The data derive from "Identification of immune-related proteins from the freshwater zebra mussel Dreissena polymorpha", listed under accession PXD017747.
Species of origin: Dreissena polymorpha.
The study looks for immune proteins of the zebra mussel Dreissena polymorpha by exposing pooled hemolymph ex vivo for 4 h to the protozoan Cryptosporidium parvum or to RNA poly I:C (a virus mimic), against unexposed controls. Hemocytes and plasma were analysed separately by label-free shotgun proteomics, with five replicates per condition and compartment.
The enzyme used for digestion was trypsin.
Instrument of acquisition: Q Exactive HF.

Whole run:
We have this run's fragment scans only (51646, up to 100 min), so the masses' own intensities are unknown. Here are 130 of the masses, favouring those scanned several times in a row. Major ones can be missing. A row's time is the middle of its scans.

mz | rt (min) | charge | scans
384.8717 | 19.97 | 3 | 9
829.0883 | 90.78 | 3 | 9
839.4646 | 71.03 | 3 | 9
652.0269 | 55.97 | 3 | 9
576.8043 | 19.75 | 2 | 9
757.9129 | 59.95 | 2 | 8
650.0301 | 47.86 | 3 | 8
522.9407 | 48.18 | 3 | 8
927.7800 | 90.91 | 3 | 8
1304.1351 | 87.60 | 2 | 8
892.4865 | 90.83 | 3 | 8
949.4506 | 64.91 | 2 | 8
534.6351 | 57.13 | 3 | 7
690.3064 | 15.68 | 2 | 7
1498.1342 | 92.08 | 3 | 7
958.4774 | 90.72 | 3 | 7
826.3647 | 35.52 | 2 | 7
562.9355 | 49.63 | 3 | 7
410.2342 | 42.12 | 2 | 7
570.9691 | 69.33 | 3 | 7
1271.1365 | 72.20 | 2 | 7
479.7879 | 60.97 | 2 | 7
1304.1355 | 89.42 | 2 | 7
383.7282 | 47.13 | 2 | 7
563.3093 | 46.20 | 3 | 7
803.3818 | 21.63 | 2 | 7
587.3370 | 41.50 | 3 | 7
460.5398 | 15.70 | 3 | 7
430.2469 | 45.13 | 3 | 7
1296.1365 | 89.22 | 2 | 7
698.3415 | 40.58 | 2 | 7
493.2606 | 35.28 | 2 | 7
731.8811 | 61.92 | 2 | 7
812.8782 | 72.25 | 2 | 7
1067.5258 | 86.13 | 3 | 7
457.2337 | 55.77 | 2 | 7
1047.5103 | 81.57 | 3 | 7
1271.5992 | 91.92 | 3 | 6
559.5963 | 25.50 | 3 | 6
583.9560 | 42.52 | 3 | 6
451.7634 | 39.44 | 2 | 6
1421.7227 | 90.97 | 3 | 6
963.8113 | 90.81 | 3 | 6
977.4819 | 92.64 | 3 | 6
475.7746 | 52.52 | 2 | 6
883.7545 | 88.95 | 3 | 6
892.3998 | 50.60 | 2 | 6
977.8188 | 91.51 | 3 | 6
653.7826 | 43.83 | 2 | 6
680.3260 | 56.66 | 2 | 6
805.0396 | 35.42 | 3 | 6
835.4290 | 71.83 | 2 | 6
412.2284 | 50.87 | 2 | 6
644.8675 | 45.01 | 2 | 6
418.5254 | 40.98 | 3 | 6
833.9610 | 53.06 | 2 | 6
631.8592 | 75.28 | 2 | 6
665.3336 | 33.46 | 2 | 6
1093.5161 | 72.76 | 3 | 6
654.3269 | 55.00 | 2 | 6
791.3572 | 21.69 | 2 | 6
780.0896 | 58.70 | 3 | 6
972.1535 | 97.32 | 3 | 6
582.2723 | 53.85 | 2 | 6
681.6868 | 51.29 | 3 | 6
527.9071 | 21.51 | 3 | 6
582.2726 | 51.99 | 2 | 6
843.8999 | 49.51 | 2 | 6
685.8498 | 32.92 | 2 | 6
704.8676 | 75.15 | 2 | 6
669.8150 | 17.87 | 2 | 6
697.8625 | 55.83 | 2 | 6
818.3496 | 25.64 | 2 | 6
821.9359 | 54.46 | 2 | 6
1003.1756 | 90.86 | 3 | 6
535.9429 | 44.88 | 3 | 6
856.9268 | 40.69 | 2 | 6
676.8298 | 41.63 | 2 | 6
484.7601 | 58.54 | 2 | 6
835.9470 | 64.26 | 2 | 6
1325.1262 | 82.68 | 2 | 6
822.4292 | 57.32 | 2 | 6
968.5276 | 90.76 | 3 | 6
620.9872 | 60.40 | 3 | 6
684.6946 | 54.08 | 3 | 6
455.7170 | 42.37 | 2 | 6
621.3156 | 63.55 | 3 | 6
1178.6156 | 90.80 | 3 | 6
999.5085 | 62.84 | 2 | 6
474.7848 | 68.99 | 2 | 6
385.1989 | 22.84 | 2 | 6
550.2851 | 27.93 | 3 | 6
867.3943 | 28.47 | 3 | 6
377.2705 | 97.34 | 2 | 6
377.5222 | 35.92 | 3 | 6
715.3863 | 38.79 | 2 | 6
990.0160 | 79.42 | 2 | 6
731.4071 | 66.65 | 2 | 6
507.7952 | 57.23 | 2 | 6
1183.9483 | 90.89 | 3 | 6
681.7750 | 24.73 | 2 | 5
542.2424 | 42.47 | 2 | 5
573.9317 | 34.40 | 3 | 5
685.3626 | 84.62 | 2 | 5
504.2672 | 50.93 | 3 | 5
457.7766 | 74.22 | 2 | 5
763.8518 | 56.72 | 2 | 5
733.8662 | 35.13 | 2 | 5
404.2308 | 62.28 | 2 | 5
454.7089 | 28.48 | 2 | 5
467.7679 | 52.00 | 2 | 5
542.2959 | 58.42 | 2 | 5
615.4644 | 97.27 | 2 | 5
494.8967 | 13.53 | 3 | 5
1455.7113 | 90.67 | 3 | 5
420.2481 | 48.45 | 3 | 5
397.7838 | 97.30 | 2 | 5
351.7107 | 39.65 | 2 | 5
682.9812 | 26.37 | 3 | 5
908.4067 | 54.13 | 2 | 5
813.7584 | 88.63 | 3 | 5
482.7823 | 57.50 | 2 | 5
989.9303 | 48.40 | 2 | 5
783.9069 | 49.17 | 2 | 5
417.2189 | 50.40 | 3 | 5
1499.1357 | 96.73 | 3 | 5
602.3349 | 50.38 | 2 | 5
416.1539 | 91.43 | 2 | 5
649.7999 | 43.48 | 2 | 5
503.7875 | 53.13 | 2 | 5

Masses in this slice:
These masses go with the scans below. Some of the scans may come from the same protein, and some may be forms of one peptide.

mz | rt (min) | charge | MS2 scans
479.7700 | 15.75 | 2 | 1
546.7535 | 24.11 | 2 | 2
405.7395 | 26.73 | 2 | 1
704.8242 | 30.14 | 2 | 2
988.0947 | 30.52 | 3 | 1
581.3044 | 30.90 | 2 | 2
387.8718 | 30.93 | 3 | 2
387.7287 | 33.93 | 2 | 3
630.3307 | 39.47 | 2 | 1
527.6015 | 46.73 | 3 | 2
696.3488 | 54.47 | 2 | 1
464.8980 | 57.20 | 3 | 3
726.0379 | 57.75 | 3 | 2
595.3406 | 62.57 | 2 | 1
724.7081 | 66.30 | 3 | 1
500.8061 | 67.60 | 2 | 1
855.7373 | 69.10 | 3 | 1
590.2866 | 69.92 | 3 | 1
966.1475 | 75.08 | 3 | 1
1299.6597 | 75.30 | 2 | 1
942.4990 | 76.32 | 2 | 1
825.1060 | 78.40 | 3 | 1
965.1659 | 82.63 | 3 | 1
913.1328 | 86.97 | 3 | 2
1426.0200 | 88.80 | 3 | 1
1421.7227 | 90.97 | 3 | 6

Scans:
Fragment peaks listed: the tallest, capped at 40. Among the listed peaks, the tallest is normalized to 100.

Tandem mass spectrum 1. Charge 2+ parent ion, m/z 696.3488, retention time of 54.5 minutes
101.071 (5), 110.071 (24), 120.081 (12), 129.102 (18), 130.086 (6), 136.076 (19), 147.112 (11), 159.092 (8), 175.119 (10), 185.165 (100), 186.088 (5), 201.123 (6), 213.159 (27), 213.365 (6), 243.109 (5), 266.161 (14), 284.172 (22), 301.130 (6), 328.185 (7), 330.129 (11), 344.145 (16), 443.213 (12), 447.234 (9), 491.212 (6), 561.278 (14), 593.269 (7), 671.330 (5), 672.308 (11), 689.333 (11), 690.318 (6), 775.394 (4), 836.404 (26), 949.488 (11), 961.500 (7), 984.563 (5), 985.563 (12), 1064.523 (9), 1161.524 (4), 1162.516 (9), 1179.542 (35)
Assignments:
mz,ion
147.112,y(1)
284.172,y(2)
447.234,y(3)
561.278,y(4)
689.333,y(5)
836.404,y(6)
949.488,y(7)
1064.523,y(8)
1179.542,y(9)
213.159,b(2)
328.185,b(3)
443.213,b(4)
129.102,y(1)-H2O
130.086,y(1)-NH3
266.161,y(2)-H2O
672.308,y(5)-NH3
1161.524,y(9)-H2O
1162.516,y(9)-NH3
185.165,a(2)
243.109,int(QN)
301.130,int(YH)
330.129,int(VDD)
344.145,int(DDL)
491.212,int(DDLF)
101.071,Q immonium
110.071,H immonium
120.081,F immonium
136.076,Y immonium
ID: LVDDLFQNYHK
Probability: 99%

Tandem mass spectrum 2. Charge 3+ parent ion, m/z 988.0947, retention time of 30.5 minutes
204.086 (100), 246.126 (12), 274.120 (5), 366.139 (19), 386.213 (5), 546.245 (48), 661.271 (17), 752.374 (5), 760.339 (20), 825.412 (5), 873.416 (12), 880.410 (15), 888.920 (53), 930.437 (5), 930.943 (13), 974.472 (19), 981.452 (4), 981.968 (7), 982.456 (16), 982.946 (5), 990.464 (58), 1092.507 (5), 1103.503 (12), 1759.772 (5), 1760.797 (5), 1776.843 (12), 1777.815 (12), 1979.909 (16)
Assignments: no assignments
ID: unknown

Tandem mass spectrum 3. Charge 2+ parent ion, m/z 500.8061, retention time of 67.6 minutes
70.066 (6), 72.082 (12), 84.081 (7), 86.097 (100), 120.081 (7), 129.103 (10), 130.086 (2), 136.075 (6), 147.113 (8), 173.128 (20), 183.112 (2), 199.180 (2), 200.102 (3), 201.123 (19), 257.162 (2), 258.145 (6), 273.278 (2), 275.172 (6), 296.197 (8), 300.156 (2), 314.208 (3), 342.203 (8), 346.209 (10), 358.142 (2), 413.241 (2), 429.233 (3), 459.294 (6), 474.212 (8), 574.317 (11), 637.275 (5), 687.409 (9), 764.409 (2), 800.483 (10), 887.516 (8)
Assignments:
mz,ion
147.113,y(1)
275.172,y(2)
346.209,y(3)
459.294,y(4)
574.317,y(5)
687.409,y(6)
800.483,y(7)
887.516,y(8)
201.123,b(2)
314.208,b(3)
129.103,y(1)-H2O
130.086,y(1)-NH3
257.162,y(2)-H2O
258.145,y(2)-NH3
183.112,b(2)-H2O
296.197,b(3)-H2O
173.128,a(2)
200.102,int(AQ)
300.156,int(DIA)
342.203,int(LLD)
413.241,int(LDIA)
429.233,int(SLLD)
84.081,K-NH3 immonium
86.097,L/I immonium
ID: ISLLDIAQK
Probability: 99%

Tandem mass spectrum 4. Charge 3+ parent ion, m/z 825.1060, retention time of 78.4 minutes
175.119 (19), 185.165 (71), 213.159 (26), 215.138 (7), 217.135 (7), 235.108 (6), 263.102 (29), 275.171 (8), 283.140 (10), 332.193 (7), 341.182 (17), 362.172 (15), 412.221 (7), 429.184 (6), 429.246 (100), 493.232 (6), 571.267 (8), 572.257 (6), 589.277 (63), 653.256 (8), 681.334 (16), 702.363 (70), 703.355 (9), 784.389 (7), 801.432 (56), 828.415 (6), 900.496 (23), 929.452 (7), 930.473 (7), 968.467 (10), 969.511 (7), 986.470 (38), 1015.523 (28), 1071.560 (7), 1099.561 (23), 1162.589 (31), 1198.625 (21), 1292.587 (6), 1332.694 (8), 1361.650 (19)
Assignments:
mz,ion
275.171,y(3)
332.193,y(4)
429.246,y(5)
589.277,y(6)
702.363,y(7)
801.432,y(8)
900.496,y(9)
1015.523,y(10)
1162.589,y(11)
1332.694,y(13)
213.159,b(2)
1198.625,b(12)
1071.560,b(20)²⁺
412.221,y(5)-NH3
572.257,y(6)-NH3
185.165,a(2)
235.108,int(FD-CO)
263.102,int(FD)
283.140,int(PGGA)
341.182,int(PDK)
362.172,int(FDV)
ID: IVPDKALSDTTGIFDVVIC[Carbamidomethyl]PGGAK
Probability: 99%

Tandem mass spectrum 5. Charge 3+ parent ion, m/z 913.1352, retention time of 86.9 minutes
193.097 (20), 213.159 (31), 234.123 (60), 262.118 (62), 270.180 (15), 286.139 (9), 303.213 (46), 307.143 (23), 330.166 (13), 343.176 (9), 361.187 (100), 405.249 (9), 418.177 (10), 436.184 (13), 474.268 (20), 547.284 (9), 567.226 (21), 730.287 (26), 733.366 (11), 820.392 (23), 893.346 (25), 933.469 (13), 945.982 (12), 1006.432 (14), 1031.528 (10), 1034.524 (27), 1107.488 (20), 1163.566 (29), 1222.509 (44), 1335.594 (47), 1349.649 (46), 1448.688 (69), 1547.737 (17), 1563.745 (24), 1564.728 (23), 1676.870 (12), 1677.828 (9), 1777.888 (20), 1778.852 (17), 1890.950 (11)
Assignments:
mz,ion
303.213,y(2)
547.284,y(4)
733.366,y(5)
820.392,y(6)
933.469,y(7)
1034.524,y(8)
1163.566,y(9)
1349.649,y(10)
1563.745,y(12)
1777.888,y(14)
1890.950,y(15)
945.982,y(15)²⁺
213.159,b(2)
270.180,b(3)
286.139,int(DGI)
330.166,int(TLD)
ID: LVGYEDGILTLDVWETLSWEDKR
Probability: 90%

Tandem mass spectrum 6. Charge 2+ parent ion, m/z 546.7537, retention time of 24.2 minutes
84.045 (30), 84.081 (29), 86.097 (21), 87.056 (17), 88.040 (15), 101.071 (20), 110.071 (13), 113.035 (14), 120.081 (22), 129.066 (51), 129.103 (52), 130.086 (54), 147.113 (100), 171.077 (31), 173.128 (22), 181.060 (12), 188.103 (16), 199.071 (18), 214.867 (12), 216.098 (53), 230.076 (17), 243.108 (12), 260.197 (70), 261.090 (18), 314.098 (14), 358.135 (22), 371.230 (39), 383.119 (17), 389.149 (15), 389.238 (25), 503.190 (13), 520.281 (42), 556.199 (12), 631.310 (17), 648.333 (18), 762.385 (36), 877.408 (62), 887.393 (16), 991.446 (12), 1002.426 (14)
Assignments:
mz,ion
147.113,y(1)
260.197,y(2)
389.238,y(3)
520.281,y(4)
648.333,y(5)
762.385,y(6)
877.408,y(7)
991.446,y(8)
216.098,b(2)
129.103,y(1)-H2O
130.086,y(1)-NH3
371.230,y(3)-H2O
631.310,y(5)-NH3
199.071,b(2)-NH3
314.098,b(3)-NH3
556.199,b(5)-NH3
188.103,a(2)
230.076,int(ND)
243.108,int(NQ)
261.090,int(ME)
358.135,int(DNQ)
389.149,int(QME)
503.190,int(NQME)
84.045,E-H2O immonium
84.081,K-NH3 immonium
86.097,L/I immonium
87.056,N immonium
88.040,D immonium
101.071,Q immonium
ID: TNDNQMEIK
Probability: 99%

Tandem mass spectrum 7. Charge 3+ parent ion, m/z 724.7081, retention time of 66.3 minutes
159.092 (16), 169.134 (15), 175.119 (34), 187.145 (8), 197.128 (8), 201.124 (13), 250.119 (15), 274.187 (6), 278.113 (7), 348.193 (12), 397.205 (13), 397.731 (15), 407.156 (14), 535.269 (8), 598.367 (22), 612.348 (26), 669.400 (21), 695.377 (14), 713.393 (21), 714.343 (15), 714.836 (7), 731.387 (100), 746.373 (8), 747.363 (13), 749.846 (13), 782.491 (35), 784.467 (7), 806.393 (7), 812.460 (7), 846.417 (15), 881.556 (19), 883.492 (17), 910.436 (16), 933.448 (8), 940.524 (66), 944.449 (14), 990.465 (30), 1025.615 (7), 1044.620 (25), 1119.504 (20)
Assignments:
mz,ion
175.119,y(1)
535.269,y(4)
731.387,y(6)
846.417,y(7)
933.448,y(8)
990.465,y(9)
1119.504,y(10)
612.348,b(6)
713.393,b(7)
812.460,b(8)
883.492,b(9)
940.524,b(10)
695.377,b(7)-H2O
348.193,b(7)-H2O²⁺
397.731,b(8)-H2O²⁺
784.467,a(8)
169.134,int(PV-CO)
197.128,int(PV)
201.124,int(VT)
ID: RGGIEVTVAGLEGSDPVLC[Carbamidomethyl]SR
Probability: 99%

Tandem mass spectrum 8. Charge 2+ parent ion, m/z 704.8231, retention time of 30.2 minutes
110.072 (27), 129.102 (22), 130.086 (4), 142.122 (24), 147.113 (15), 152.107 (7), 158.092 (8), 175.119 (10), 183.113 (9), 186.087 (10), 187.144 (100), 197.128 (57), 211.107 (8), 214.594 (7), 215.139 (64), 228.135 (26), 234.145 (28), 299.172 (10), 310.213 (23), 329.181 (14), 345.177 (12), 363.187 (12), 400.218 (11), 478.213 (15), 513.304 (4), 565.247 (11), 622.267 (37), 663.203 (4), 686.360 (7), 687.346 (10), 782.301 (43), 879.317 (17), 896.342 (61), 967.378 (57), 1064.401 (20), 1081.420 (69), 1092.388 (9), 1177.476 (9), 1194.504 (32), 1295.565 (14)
Assignments:
mz,ion
147.113,y(1)
234.145,y(2)
363.187,y(3)
478.213,y(4)
565.247,y(5)
622.267,y(6)
782.301,y(7)
896.342,y(8)
967.378,y(9)
1081.420,y(10)
1194.504,y(11)
1295.565,y(12)
215.139,b(2)
513.304,b(5)
129.102,y(1)-H2O
130.086,y(1)-NH3
345.177,y(3)-H2O
879.317,y(8)-NH3
1064.401,y(10)-NH3
1177.476,y(11)-NH3
197.128,b(2)-H2O
310.213,b(3)-H2O
187.144,a(2)
158.092,int(NA-CO)
186.087,int(NA)
228.135,int(LN)
299.172,int(LNA)
329.181,int(TLN)
400.218,int(TLNA)
ID: ITLNANC[Carbamidomethyl]GSDESK
Probability: 99%

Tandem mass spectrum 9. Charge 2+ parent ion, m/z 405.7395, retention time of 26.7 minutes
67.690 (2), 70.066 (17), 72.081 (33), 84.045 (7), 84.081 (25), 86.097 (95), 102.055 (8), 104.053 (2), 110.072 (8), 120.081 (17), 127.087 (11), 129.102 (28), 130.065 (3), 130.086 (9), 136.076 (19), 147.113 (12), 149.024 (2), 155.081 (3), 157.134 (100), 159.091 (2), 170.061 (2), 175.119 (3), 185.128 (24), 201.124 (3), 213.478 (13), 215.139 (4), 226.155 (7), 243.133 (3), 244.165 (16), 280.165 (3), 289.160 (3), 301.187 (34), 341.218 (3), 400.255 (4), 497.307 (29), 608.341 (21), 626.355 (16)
Assignments:
mz,ion
147.113,y(1)
244.165,y(2)
301.187,y(3)
400.255,y(4)
497.307,y(5)
626.355,y(6)
185.128,b(2)
129.102,y(1)-H2O
130.086,y(1)-NH3
226.155,y(2)-H2O
608.341,y(6)-H2O
157.134,a(2)
127.087,int(GP-CO)
155.081,int(GP)
215.139,int(IE-CO)
243.133,int(IE)
70.066,P immonium
72.081,V immonium
84.045,E-H2O immonium
84.081,K-NH3 immonium
86.097,L/I immonium
102.055,E immonium
ID: AIEPVGPK
Probability: 99%

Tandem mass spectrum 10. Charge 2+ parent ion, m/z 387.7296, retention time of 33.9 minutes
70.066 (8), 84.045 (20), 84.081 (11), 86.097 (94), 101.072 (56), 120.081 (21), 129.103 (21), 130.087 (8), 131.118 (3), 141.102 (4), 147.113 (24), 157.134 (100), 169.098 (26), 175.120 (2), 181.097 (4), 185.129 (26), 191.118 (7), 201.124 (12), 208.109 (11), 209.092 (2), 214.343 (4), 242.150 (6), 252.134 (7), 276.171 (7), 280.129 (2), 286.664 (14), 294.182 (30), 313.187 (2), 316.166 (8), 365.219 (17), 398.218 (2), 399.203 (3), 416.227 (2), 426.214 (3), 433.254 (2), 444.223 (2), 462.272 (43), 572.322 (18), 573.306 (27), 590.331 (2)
Assignments:
mz,ion
147.113,y(1)
294.182,y(2)
365.219,y(3)
462.272,y(4)
590.331,y(5)
185.129,b(2)
313.187,b(3)
129.103,y(1)-H2O
130.087,y(1)-NH3
276.171,y(2)-H2O
573.306,y(5)-NH3
157.134,a(2)
141.102,int(PA-CO)
169.098,int(PA)
242.150,int(LQ)
316.166,int(PAF)
444.223,int(QPAF)
70.066,P immonium
84.045,Q-NH3 immonium
84.081,K-NH3 immonium
86.097,L/I immonium
101.072,Q immonium
120.081,F immonium
ID: ALQPAFK
Probability: 99%

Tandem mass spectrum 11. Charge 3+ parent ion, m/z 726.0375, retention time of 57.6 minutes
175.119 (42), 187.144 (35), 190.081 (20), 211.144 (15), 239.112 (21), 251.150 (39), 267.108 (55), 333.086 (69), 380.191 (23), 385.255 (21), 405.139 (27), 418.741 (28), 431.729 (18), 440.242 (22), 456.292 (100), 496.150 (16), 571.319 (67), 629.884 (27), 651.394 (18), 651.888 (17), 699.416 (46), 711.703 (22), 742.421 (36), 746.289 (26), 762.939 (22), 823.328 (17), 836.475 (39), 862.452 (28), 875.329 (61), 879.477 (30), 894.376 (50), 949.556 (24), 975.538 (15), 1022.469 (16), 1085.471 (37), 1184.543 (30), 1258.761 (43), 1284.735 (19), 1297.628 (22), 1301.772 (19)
Assignments:
mz,ion
175.119,y(1)
385.255,y(3)
456.292,y(4)
571.319,y(5)
742.421,y(6)
879.477,y(7)
440.242,y(7)²⁺
1301.772,y(11)
651.394,y(11)²⁺
333.086,b(3)
496.150,b(4)
746.289,b(6)
875.329,b(7)
1085.471,b(9)
1184.543,b(10)
1297.628,b(11)
862.452,y(7)-NH3
431.729,y(7)-NH3²⁺
975.538,y(8)-NH3
1284.735,y(11)-NH3
211.144,int(PL)
239.112,int(HE-CO)
251.150,int(LH)
267.108,int(HE)
380.191,int(LHE)
ID: DGC[Carbamidomethyl]YLHEPLVLHK[Carbamyl]DAPLR
Probability: 90%

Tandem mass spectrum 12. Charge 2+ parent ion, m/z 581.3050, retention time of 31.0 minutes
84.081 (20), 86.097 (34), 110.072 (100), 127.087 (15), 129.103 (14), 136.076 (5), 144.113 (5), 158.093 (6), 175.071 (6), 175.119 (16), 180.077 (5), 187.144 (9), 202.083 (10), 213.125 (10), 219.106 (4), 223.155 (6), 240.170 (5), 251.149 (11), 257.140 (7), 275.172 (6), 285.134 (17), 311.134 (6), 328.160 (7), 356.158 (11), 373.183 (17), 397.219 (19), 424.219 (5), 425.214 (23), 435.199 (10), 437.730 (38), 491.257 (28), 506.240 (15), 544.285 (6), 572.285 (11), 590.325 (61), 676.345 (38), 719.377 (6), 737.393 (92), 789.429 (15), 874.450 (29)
Assignments:
mz,ion
175.119,y(1)
491.257,y(5)
590.325,y(6)
737.393,y(7)
874.450,y(8)
437.730,y(8)²⁺
175.071,b(2)
425.214,b(4)
572.285,b(5)
158.093,y(1)-NH3
719.377,y(7)-H2O
397.219,a(4)
544.285,a(5)
223.155,int(LH-CO)
251.149,int(LH)
257.140,int(HF-CO)
285.134,int(HF)
86.097,L/I immonium
110.072,H immonium
ID: SSLHFVSASAR
Probability: 99%

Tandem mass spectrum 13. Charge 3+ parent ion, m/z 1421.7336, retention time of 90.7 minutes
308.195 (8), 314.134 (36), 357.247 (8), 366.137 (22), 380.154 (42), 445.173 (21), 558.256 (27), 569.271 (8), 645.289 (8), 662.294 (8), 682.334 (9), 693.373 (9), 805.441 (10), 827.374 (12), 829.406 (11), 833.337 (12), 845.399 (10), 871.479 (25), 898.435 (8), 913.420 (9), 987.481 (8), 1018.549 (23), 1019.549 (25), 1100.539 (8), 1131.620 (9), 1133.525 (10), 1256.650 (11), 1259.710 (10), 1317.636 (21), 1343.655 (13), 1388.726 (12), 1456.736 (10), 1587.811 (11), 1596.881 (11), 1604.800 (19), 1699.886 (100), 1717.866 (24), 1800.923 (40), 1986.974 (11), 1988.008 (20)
Assignments:
mz,ion
357.247,y(3)
871.479,y(8)
1018.549,y(9)
1131.620,y(10)
1259.710,y(11)
1388.726,y(12)
1699.886,y(15)
1800.923,y(16)
1986.974,y(17)
1133.525,b(10)
1317.636,b(12)
1604.800,b(15)
1717.866,b(16)
558.256,b(10)-H2O²⁺
314.134,int(PTD)
445.173,int(PTDM)
682.334,int(PDVEQL)
1019.549,y(9) iso1
ID: LGWKPDAYSDLASLSLPTDMLWTPDVEQLFSANELLPK isolated at M+2
Probability: 90%

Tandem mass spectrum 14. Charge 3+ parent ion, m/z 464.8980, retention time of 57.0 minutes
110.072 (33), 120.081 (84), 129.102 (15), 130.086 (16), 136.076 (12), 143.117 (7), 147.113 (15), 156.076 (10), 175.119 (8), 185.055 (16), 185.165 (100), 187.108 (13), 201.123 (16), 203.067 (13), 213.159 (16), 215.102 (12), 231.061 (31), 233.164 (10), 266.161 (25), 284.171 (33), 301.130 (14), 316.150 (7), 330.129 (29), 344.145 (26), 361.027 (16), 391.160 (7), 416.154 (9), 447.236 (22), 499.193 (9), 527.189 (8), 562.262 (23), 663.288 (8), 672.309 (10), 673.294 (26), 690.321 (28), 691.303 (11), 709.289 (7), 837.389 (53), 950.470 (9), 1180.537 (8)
Relative to scan 1, the neutral mass is about 0.99 Da heavier. Recurring here: scan 1's b(2), y(1), y(2) and y(3). Shifted by that mass: that scan's y(4) to 562.262, y(5) to 690.321, y(6) to 837.389, y(7) to 950.470, y(9) to 1180.537.
Assignments:
mz,ion
147.113,y(1)
284.171,y(2)
447.236,y(3)
562.262,y(4)
690.321,y(5)
837.389,y(6)
950.470,y(7)
1180.537,y(9)
213.159,b(2)
129.102,y(1)-H2O
130.086,y(1)-NH3
266.161,y(2)-H2O
673.294,y(5)-NH3
185.165,a(2)
187.108,int(VD-CO)
203.067,int(DD-CO)
215.102,int(VD)
231.061,int(DD)
301.130,int(YH)
330.129,int(VDD)
344.145,int(DDL)
391.160,int(FQN[Deamidated])
416.154,int(N[Deamidated]YH)
110.072,H immonium
120.081,F immonium
136.076,Y immonium
ID: LVDDLFQN[Deamidated]YHK
Probability: 99%

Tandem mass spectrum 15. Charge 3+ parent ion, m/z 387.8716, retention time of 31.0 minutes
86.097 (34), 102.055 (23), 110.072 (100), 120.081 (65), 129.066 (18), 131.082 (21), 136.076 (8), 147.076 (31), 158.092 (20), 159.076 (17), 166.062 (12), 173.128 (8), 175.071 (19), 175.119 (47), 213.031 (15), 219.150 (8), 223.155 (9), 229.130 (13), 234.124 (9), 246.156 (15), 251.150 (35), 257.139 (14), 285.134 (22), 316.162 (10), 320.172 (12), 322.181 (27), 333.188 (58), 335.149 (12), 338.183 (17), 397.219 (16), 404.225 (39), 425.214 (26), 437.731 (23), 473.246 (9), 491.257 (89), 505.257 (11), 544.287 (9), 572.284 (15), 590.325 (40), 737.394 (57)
Same neutral mass as scan 12, in a different charge state and at about the same time. Shared peaks include that scan's b(2), b(4), b(5), y(1), y(5), y(6), y(7) and y(8)²⁺.
Assignments:
mz,ion
175.119,y(1)
246.156,y(2)
333.188,y(3)
404.225,y(4)
491.257,y(5)
590.325,y(6)
737.394,y(7)
437.731,y(8)²⁺
175.071,b(2)
425.214,b(4)
572.284,b(5)
158.092,y(1)-NH3
229.130,y(2)-NH3
316.162,y(3)-NH3
473.246,y(5)-H2O
147.076,a(2)
397.219,a(4)
544.287,a(5)
131.082,int(SA-CO)
159.076,int(SA)
223.155,int(LH-CO)
251.150,int(LH)
257.139,int(HF-CO)
285.134,int(HF)
320.172,int(SLH-H2O)
338.183,int(SLH)
86.097,L/I immonium
110.072,H immonium
120.081,F immonium
ID: SSLHFVSASAR
Probability: 99%

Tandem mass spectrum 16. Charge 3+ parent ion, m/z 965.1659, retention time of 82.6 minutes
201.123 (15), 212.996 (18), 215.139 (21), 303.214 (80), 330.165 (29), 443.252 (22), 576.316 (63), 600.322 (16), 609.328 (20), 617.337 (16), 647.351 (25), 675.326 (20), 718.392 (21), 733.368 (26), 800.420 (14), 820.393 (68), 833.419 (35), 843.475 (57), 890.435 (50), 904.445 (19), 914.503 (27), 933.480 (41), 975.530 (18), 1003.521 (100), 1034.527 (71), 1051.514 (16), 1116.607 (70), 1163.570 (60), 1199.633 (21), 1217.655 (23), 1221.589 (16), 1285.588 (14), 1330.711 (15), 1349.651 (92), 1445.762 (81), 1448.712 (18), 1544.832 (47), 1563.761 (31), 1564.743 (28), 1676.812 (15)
Compared with scan 5, this peptide measures about 156.09 Da heavier. Recurring here: that scan's y(2), y(5), y(6), y(7), y(8), y(9), y(10) and y(12).
Assignments:
mz,ion
303.214,y(2)
733.368,y(5)
820.393,y(6)
933.480,y(7)
1034.527,y(8)
1163.570,y(9)
1349.651,y(10)
675.326,y(10)²⁺
1448.712,y(11)
1563.761,y(12)
1676.812,y(13)
718.392,b(6)
833.419,b(7)
890.435,b(8)
1003.521,b(9)
1116.607,b(10)
1217.655,b(11)
609.328,b(11)²⁺
1445.762,b(13)
1544.832,b(14)
1199.633,b(11)-H2O
600.322,b(11)-H2O²⁺
975.530,a(9)
201.123,int(LS)
215.139,int(LT)
330.165,int(TLD)
443.252,int(LTLD)
ID: RLVGYEDGILTLDVWETLSWEDKR
Probability: 99%

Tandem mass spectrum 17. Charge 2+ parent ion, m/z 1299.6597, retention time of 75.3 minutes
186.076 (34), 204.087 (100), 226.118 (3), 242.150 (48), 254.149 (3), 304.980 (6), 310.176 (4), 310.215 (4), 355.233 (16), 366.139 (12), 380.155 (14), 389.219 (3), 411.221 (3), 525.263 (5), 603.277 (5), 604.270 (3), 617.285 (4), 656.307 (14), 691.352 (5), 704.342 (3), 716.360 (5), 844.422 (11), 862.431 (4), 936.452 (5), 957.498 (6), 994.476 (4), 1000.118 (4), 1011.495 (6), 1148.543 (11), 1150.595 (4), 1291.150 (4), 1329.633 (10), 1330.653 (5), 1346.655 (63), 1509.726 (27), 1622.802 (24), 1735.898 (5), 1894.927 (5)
Assignments:
mz,ion
310.176,y(2)
411.221,y(3)
525.263,y(4)
656.307,y(5)
1011.495,y(8)
1148.543,y(9)
1346.655,y(11)
1509.726,y(12)
1622.802,y(13)
1735.898,y(14)
242.150,b(2)
355.233,b(3)
862.431,b(8)
994.476,y(8)-NH3
1329.633,y(11)-NH3
844.422,b(8)-H2O
957.498,b(9)-H2O
389.219,int(QLF)
691.352,int(PTHNQI)
ID: LQLFSDGTILYPTHNQIMNTYK isolated at M+1
Probability: 99%

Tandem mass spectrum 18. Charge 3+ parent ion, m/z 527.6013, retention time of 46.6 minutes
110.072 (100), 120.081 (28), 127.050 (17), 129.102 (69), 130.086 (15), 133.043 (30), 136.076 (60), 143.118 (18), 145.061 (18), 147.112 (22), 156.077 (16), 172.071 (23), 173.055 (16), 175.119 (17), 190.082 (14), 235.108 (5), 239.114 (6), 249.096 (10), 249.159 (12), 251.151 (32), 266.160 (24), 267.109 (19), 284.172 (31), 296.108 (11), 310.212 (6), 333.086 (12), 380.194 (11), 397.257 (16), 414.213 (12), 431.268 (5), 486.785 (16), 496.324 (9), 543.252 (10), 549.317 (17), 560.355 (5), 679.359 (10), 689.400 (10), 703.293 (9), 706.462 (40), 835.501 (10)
Relative to scan 11, this peptide measures about 595.31 Da lighter. Recurring here: scan 11's b(3). Moved by the same mass: scan 11's y(6) to 147.112 (y(1) here), y(7) to 284.172 (y(2) here), y(11) to 706.462 (y(6) here).
Assignments:
mz,ion
147.112,y(1)
284.172,y(2)
397.257,y(3)
496.324,y(4)
706.462,y(6)
835.501,y(7)
486.785,y(8)²⁺
173.055,b(2)
333.086,b(3)
129.102,y(1)-H2O
130.086,y(1)-NH3
266.160,y(2)-H2O
145.061,a(2)
239.114,int(HE-CO)
249.096,int(HE-H2O)
251.151,int(LH)
267.109,int(HE)
310.212,int(PLV)
380.194,int(LHE)
414.213,int(YLH)
560.355,int(PLVLH)
110.072,H immonium
133.043,C(cam) immonium
136.076,Y immonium
ID: DGC[Carbamidomethyl]YLHEPLVLHK
Probability: 99%

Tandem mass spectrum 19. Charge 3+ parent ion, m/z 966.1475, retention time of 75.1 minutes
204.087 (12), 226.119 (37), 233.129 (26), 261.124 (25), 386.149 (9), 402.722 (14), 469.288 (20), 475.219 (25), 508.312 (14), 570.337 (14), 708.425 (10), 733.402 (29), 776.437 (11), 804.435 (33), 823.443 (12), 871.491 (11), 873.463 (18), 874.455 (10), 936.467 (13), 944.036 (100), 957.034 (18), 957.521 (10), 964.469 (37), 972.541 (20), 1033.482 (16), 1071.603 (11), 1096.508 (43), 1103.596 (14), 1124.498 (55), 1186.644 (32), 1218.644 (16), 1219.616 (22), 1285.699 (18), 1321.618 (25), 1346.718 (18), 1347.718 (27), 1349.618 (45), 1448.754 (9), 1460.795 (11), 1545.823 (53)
Assignments:
mz,ion
508.312,y(4)
708.425,y(6)
871.491,y(7)
972.541,y(8)
1071.603,y(9)
1186.644,y(10)
1285.699,y(11)
1448.754,y(12)
1545.823,y(13)
469.288,b(4)
570.337,b(5)
733.402,b(6)
804.435,b(7)
402.722,b(7)²⁺
964.469,b(8)
1124.498,b(9)
1349.618,b(11)
776.437,a(7)
936.467,a(8)
1096.508,a(9)
1321.618,a(11)
226.119,int(PQ)
233.129,int(PY-CO)
261.124,int(PY)
386.149,int(C[Carbamidomethyl]PQ)
475.219,int(PYVD)
ID: RNVVTYAC[Carbamidomethyl]C[Carbamidomethyl]PQPYVDVTYTVTFIK isolated at M+2
Probability: 99%

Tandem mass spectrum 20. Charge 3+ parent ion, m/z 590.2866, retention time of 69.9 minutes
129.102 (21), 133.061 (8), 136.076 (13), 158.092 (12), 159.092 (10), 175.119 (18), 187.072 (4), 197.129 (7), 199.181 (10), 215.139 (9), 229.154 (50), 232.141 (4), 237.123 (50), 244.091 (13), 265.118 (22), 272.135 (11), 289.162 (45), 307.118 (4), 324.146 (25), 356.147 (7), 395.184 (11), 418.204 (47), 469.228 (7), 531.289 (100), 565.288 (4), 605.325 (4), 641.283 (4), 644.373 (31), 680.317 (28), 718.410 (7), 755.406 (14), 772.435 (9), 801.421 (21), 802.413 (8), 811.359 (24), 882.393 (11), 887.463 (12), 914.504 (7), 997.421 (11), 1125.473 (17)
Assignments:
mz,ion
175.119,y(1)
232.141,y(2)
289.162,y(3)
418.204,y(4)
531.289,y(5)
644.373,y(6)
772.435,y(7)
887.463,y(8)
324.146,b(2)
395.184,b(3)
565.288,b(5)
680.317,b(6)
811.359,b(7)
882.393,b(8)
997.421,b(9)
1125.473,b(10)
158.092,y(1)-NH3
272.135,y(3)-NH3
755.406,y(7)-NH3
187.072,int(AD)
244.091,int(DQ)
159.092,W immonium
ID: WHAGLDMADQIIEGGR
Probability: 99%

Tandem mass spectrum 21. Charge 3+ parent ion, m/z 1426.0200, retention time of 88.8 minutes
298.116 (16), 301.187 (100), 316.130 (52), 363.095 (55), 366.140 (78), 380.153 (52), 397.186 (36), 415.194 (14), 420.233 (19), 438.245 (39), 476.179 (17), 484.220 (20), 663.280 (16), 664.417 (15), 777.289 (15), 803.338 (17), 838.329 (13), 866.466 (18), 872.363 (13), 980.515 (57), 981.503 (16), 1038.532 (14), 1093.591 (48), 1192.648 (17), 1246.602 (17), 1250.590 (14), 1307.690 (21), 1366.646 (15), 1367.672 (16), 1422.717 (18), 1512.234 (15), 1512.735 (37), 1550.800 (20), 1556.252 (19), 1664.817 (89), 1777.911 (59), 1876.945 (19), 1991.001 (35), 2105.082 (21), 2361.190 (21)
Assignments:
mz,ion
301.187,y(3)
438.245,y(4)
664.417,y(6)
866.466,y(8)
980.515,y(9)
1093.591,y(10)
1192.648,y(11)
1307.690,y(12)
1422.717,y(13)
1550.800,y(14)
1664.817,y(15)
1777.911,y(16)
1876.945,y(17)
1991.001,y(18)
1512.234,y(27)²⁺
316.130,b(2)
415.194,b(3)
777.289,b(6)
420.233,y(4)-H2O
298.116,b(2)-H2O
397.186,b(3)-H2O
484.220,b(4)-H2O
872.363,b(7)-H2O
363.095,int(SC[Carbamidomethyl]D)
476.179,int(SC[Carbamidomethyl]DL)
1512.735,y(27)²⁺ iso1
ID: EWVSC[Carbamidomethyl]DLQFSPWTYDGTVINVINQDDVLNSDLLHPGK isolated at M+1
Probability: 55%
Other candidates: EWVSC[Carbamidomethyl]DLQFSPWTYDGTVIN[Deamidated]VINQDDVLNSDLLHPGK 45%

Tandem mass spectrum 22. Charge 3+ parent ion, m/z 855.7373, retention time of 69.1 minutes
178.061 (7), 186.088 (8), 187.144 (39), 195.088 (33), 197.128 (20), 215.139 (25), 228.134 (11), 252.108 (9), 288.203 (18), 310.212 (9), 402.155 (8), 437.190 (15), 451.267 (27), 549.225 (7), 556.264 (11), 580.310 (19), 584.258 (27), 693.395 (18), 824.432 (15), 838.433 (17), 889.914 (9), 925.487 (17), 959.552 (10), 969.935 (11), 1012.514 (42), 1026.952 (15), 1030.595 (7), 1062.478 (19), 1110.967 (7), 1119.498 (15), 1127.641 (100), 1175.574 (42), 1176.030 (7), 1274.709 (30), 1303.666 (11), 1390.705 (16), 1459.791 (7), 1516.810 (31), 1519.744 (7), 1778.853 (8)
Relative to scan 8, this peptide measures about 1156.56 Da heavier. Recurring here: that scan's b(2). Shifted by that mass: that scan's y(1) to 1303.666 (y(10) here), y(2) to 1390.705 (y(11) here), y(3) to 1519.744 (y(12) here).
Assignments:
mz,ion
288.203,y(2)
451.267,y(3)
580.310,y(4)
693.395,y(5)
824.432,y(6)
925.487,y(7)
1012.514,y(8)
1175.574,y(9)
1303.666,y(10)
1390.705,y(11)
1519.744,y(12)
889.914,y(15)²⁺
969.935,y(16)²⁺
1026.952,y(17)²⁺
1062.478,y(18)²⁺
1119.498,y(19)²⁺
1176.030,y(20)²⁺
215.139,b(2)
1110.967,y(19)-NH3²⁺
197.128,b(2)-H2O
310.212,b(3)-H2O
187.144,a(2)
186.088,int(NA)
228.134,int(LN)
ID: ITLNANC[Carbamidomethyl]GSDESKYSTMLEYRL
Probability: 99%

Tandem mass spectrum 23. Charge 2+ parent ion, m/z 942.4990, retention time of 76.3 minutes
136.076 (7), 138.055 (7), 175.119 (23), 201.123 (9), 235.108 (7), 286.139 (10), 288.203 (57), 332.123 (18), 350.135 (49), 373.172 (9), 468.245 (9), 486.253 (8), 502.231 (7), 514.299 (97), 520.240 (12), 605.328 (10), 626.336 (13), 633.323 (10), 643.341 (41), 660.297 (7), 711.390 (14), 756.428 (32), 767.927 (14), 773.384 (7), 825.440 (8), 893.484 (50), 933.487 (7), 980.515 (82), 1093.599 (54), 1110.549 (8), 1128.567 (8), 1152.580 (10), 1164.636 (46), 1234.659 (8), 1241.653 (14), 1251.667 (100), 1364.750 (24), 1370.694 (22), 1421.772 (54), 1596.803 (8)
Assignments:
mz,ion
175.119,y(1)
288.203,y(2)
514.299,y(4)
643.341,y(5)
756.428,y(6)
893.484,y(7)
980.515,y(8)
1093.599,y(9)
1164.636,y(10)
1251.667,y(11)
626.336,y(11)²⁺
1364.750,y(12)
1421.772,y(13)
711.390,y(13)²⁺
767.927,y(14)²⁺
825.440,y(15)²⁺
235.108,b(2)
350.135,b(3)
520.240,b(5)
633.323,b(6)
1128.567,b(11)
1241.653,b(12)
1370.694,b(13)
1596.803,b(15)
332.123,b(3)-H2O
502.231,b(5)-H2O
773.384,b(8)-H2O
1110.549,b(11)-H2O
605.328,a(6)
933.487,p-H2O²⁺
201.123,int(LS)
286.139,int(DLG)
373.172,int(SDLG)
ID: FSDLGLSALSHIEPEIR
Probability: 99%

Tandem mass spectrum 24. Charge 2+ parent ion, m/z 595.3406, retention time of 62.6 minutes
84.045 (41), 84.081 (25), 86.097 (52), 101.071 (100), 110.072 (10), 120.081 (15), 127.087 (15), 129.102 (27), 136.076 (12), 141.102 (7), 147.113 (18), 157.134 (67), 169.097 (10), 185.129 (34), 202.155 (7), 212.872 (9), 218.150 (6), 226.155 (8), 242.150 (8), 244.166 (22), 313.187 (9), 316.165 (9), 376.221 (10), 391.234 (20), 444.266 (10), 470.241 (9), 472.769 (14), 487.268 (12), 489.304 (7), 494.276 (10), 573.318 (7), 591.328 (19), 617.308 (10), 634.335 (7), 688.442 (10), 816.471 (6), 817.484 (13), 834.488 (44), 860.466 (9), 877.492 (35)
Against scan 10, the neutral mass is about 415.22 Da heavier. Recurring here: scan 10's b(2), b(3) and y(1). Shifted by that mass: that scan's y(4) to 877.492 (y(7) here).
Assignments:
mz,ion
147.113,y(1)
244.166,y(2)
391.234,y(3)
877.492,y(7)
185.129,b(2)
313.187,b(3)
129.102,y(1)-H2O
226.155,y(2)-H2O
860.466,y(7)-NH3
157.134,a(2)
316.165,int(PAF)
487.268,int(PAFK[Carbamyl])
634.335,int(PAFK[Carbamyl]F)
84.045,Q-NH3 immonium
84.081,K-NH3 immonium
86.097,L/I immonium
101.071,Q immonium
120.081,F immonium
ID: ALQPAFK[Carbamyl]FPK
Probability: 85%

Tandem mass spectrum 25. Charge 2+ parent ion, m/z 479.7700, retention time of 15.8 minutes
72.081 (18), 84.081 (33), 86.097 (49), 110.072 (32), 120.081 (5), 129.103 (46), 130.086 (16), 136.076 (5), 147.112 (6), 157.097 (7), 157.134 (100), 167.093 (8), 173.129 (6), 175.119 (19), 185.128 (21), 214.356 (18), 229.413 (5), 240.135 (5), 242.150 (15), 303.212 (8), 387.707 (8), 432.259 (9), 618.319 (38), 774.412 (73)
Assignments:
mz,ion
175.119,y(1)
303.212,y(2)
432.259,y(3)
618.319,y(5)
774.412,y(7)
387.707,y(7)²⁺
185.128,b(2)
242.150,b(3)
157.134,a(2)
129.103,int(GV-CO)
157.097,int(GV)
72.081,V immonium
84.081,K-NH3 immonium
86.097,L/I immonium
ID: AIGVADEKR
Probability: 99%

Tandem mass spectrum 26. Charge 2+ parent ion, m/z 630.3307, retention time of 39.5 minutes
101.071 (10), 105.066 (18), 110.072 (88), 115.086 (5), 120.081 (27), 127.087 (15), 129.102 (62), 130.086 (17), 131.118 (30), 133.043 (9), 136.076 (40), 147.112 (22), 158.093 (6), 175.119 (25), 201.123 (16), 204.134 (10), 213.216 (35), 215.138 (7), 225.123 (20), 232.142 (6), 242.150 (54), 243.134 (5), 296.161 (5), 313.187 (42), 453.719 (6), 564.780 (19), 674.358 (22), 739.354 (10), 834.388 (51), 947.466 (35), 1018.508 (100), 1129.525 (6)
Assignments:
mz,ion
175.119,y(1)
232.142,y(2)
674.358,y(6)
834.388,y(7)
947.466,y(8)
1018.508,y(9)
242.150,b(2)
313.187,b(3)
158.093,y(1)-NH3
564.780,y(10)-H2O²⁺
225.123,b(2)-NH3
296.161,b(3)-NH3
101.071,Q immonium
133.043,C(cam) immonium
ID: IQALC[Carbamidomethyl]SNQLGR
Probability: 99%

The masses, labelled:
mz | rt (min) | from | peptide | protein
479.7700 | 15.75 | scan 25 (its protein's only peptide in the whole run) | AIGVADEKR | Cytosolic fatty-acid binding proteins domain-containing protein (A0A9D4N4D6) (rests on one peptide)
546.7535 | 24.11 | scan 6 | TNDNQMEIK | KY-like immunoglobulin-like domain-containing protein (A0A9D4LCH7)
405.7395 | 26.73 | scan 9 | AIEPVGPK | Neurotransmitter-gated ion-channel ligand-binding domain-containing protein (A0A9D3YCL8)
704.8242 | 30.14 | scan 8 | ITLNANC[Carbamidomethyl]GSDESK | KY-like immunoglobulin-like domain-containing protein (A0A9D4LCH7)
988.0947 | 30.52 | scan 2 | not assigned | -
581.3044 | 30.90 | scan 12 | SSLHFVSASAR | Neurotransmitter-gated ion-channel ligand-binding domain-containing protein (A0A9D3YCL8)
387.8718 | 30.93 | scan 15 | SSLHFVSASAR | Neurotransmitter-gated ion-channel ligand-binding domain-containing protein (A0A9D3YCL8)
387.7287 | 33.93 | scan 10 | ALQPAFK | KY-like immunoglobulin-like domain-containing protein (A0A9D4LCH7)
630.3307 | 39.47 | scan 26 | IQALC[Carbamidomethyl]SNQLGR | FAD-binding PCMH-type domain-containing protein (A0A9D4HU16)
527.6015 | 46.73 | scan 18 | DGC[Carbamidomethyl]YLHEPLVLHK | KY-like immunoglobulin-like domain-containing protein (A0A9D4LCH7)
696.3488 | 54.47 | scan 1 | LVDDLFQNYHK | Neurotransmitter-gated ion-channel ligand-binding domain-containing protein (A0A9D3YCL8)
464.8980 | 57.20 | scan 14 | LVDDLFQN[Deamidated]YHK | Neurotransmitter-gated ion-channel ligand-binding domain-containing protein (A0A9D3YCL8)
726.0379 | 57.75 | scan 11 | DGC[Carbamidomethyl]YLHEPLVLHK[Carbamyl]DAPLR | KY-like immunoglobulin-like domain-containing protein (A0A9D4LCH7)
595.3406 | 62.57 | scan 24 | ALQPAFK[Carbamyl]FPK | KY-like immunoglobulin-like domain-containing protein (A0A9D4LCH7)
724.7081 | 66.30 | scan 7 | RGGIEVTVAGLEGSDPVLC[Carbamidomethyl]SR | DJ-1/PfpI domain-containing protein (A0A9D4GQQ4)
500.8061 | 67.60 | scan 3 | ISLLDIAQK | 26S proteasome regulatory subunit RPN3 (A0A9D4BQ80)
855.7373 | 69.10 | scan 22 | ITLNANC[Carbamidomethyl]GSDESKYSTMLEYRL | KY-like immunoglobulin-like domain-containing protein (A0A9D4LCH7)
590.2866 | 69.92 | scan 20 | WHAGLDMADQIIEGGR | Uncharacterized protein (A0A9D4I708)
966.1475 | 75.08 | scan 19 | RNVVTYAC[Carbamidomethyl]C[Carbamidomethyl]PQPYVDVTYTVTFIK isolated at M+2 | Neurotransmitter-gated ion-channel ligand-binding domain-containing protein (A0A9D3YCL8)
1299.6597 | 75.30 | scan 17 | LQLFSDGTILYPTHNQIMNTYK isolated at M+1 | Neurotransmitter-gated ion-channel ligand-binding domain-containing protein (A0A9D3YCL8)
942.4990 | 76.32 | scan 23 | FSDLGLSALSHIEPEIR | KY-like immunoglobulin-like domain-containing protein (A0A9D4LCH7)
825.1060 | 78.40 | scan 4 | IVPDKALSDTTGIFDVVIC[Carbamidomethyl]PGGAK | DJ-1/PfpI domain-containing protein (A0A9D4GQQ4)
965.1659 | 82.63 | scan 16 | RLVGYEDGILTLDVWETLSWEDKR | Neurotransmitter-gated ion-channel ligand-binding domain-containing protein (A0A9D3YCL8)
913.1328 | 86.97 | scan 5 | LVGYEDGILTLDVWETLSWEDKR | Neurotransmitter-gated ion-channel ligand-binding domain-containing protein (A0A9D3YCL8)
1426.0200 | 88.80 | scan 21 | EWVSC[Carbamidomethyl]DLQFSPWTYDGTVINVINQDDVLNSDLLHPGK isolated at M+1 (uncertain) | Neurotransmitter-gated ion-channel ligand-binding domain-containing protein (A0A9D3YCL8)
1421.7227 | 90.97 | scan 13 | LGWKPDAYSDLASLSLPTDMLWTPDVEQLFSANELLPK isolated at M+2 | Neurotransmitter-gated ion-channel ligand-binding domain-containing protein (A0A9D3YCL8)

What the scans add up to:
- Scans 1, 5, 9, 12, 13, 14, 15, 16, 17, 19 and 21: 9 peptides of Neurotransmitter-gated ion-channel ligand-binding domain-containing protein (DPMN_084152, A0A9D3YCL8). These scans cover residues 26-44, 58-119, 127-148 and 154-225 of its 230 residues.
- Scans 4 and 7: 2 peptides of DJ-1/PfpI domain-containing protein (DPMN_123634, A0A9D4GQQ4). These scans cover residues 26-46 and 50-73 of its 184 residues.
- Scans 6, 8, 10, 11, 18, 22, 23 and 24: 8 peptides of KY-like immunoglobulin-like domain-containing protein (DPMN_098605, A0A9D4LCH7). These scans cover residues 18-43, 119-128, 135-152 and 200-221 of its 221 residues.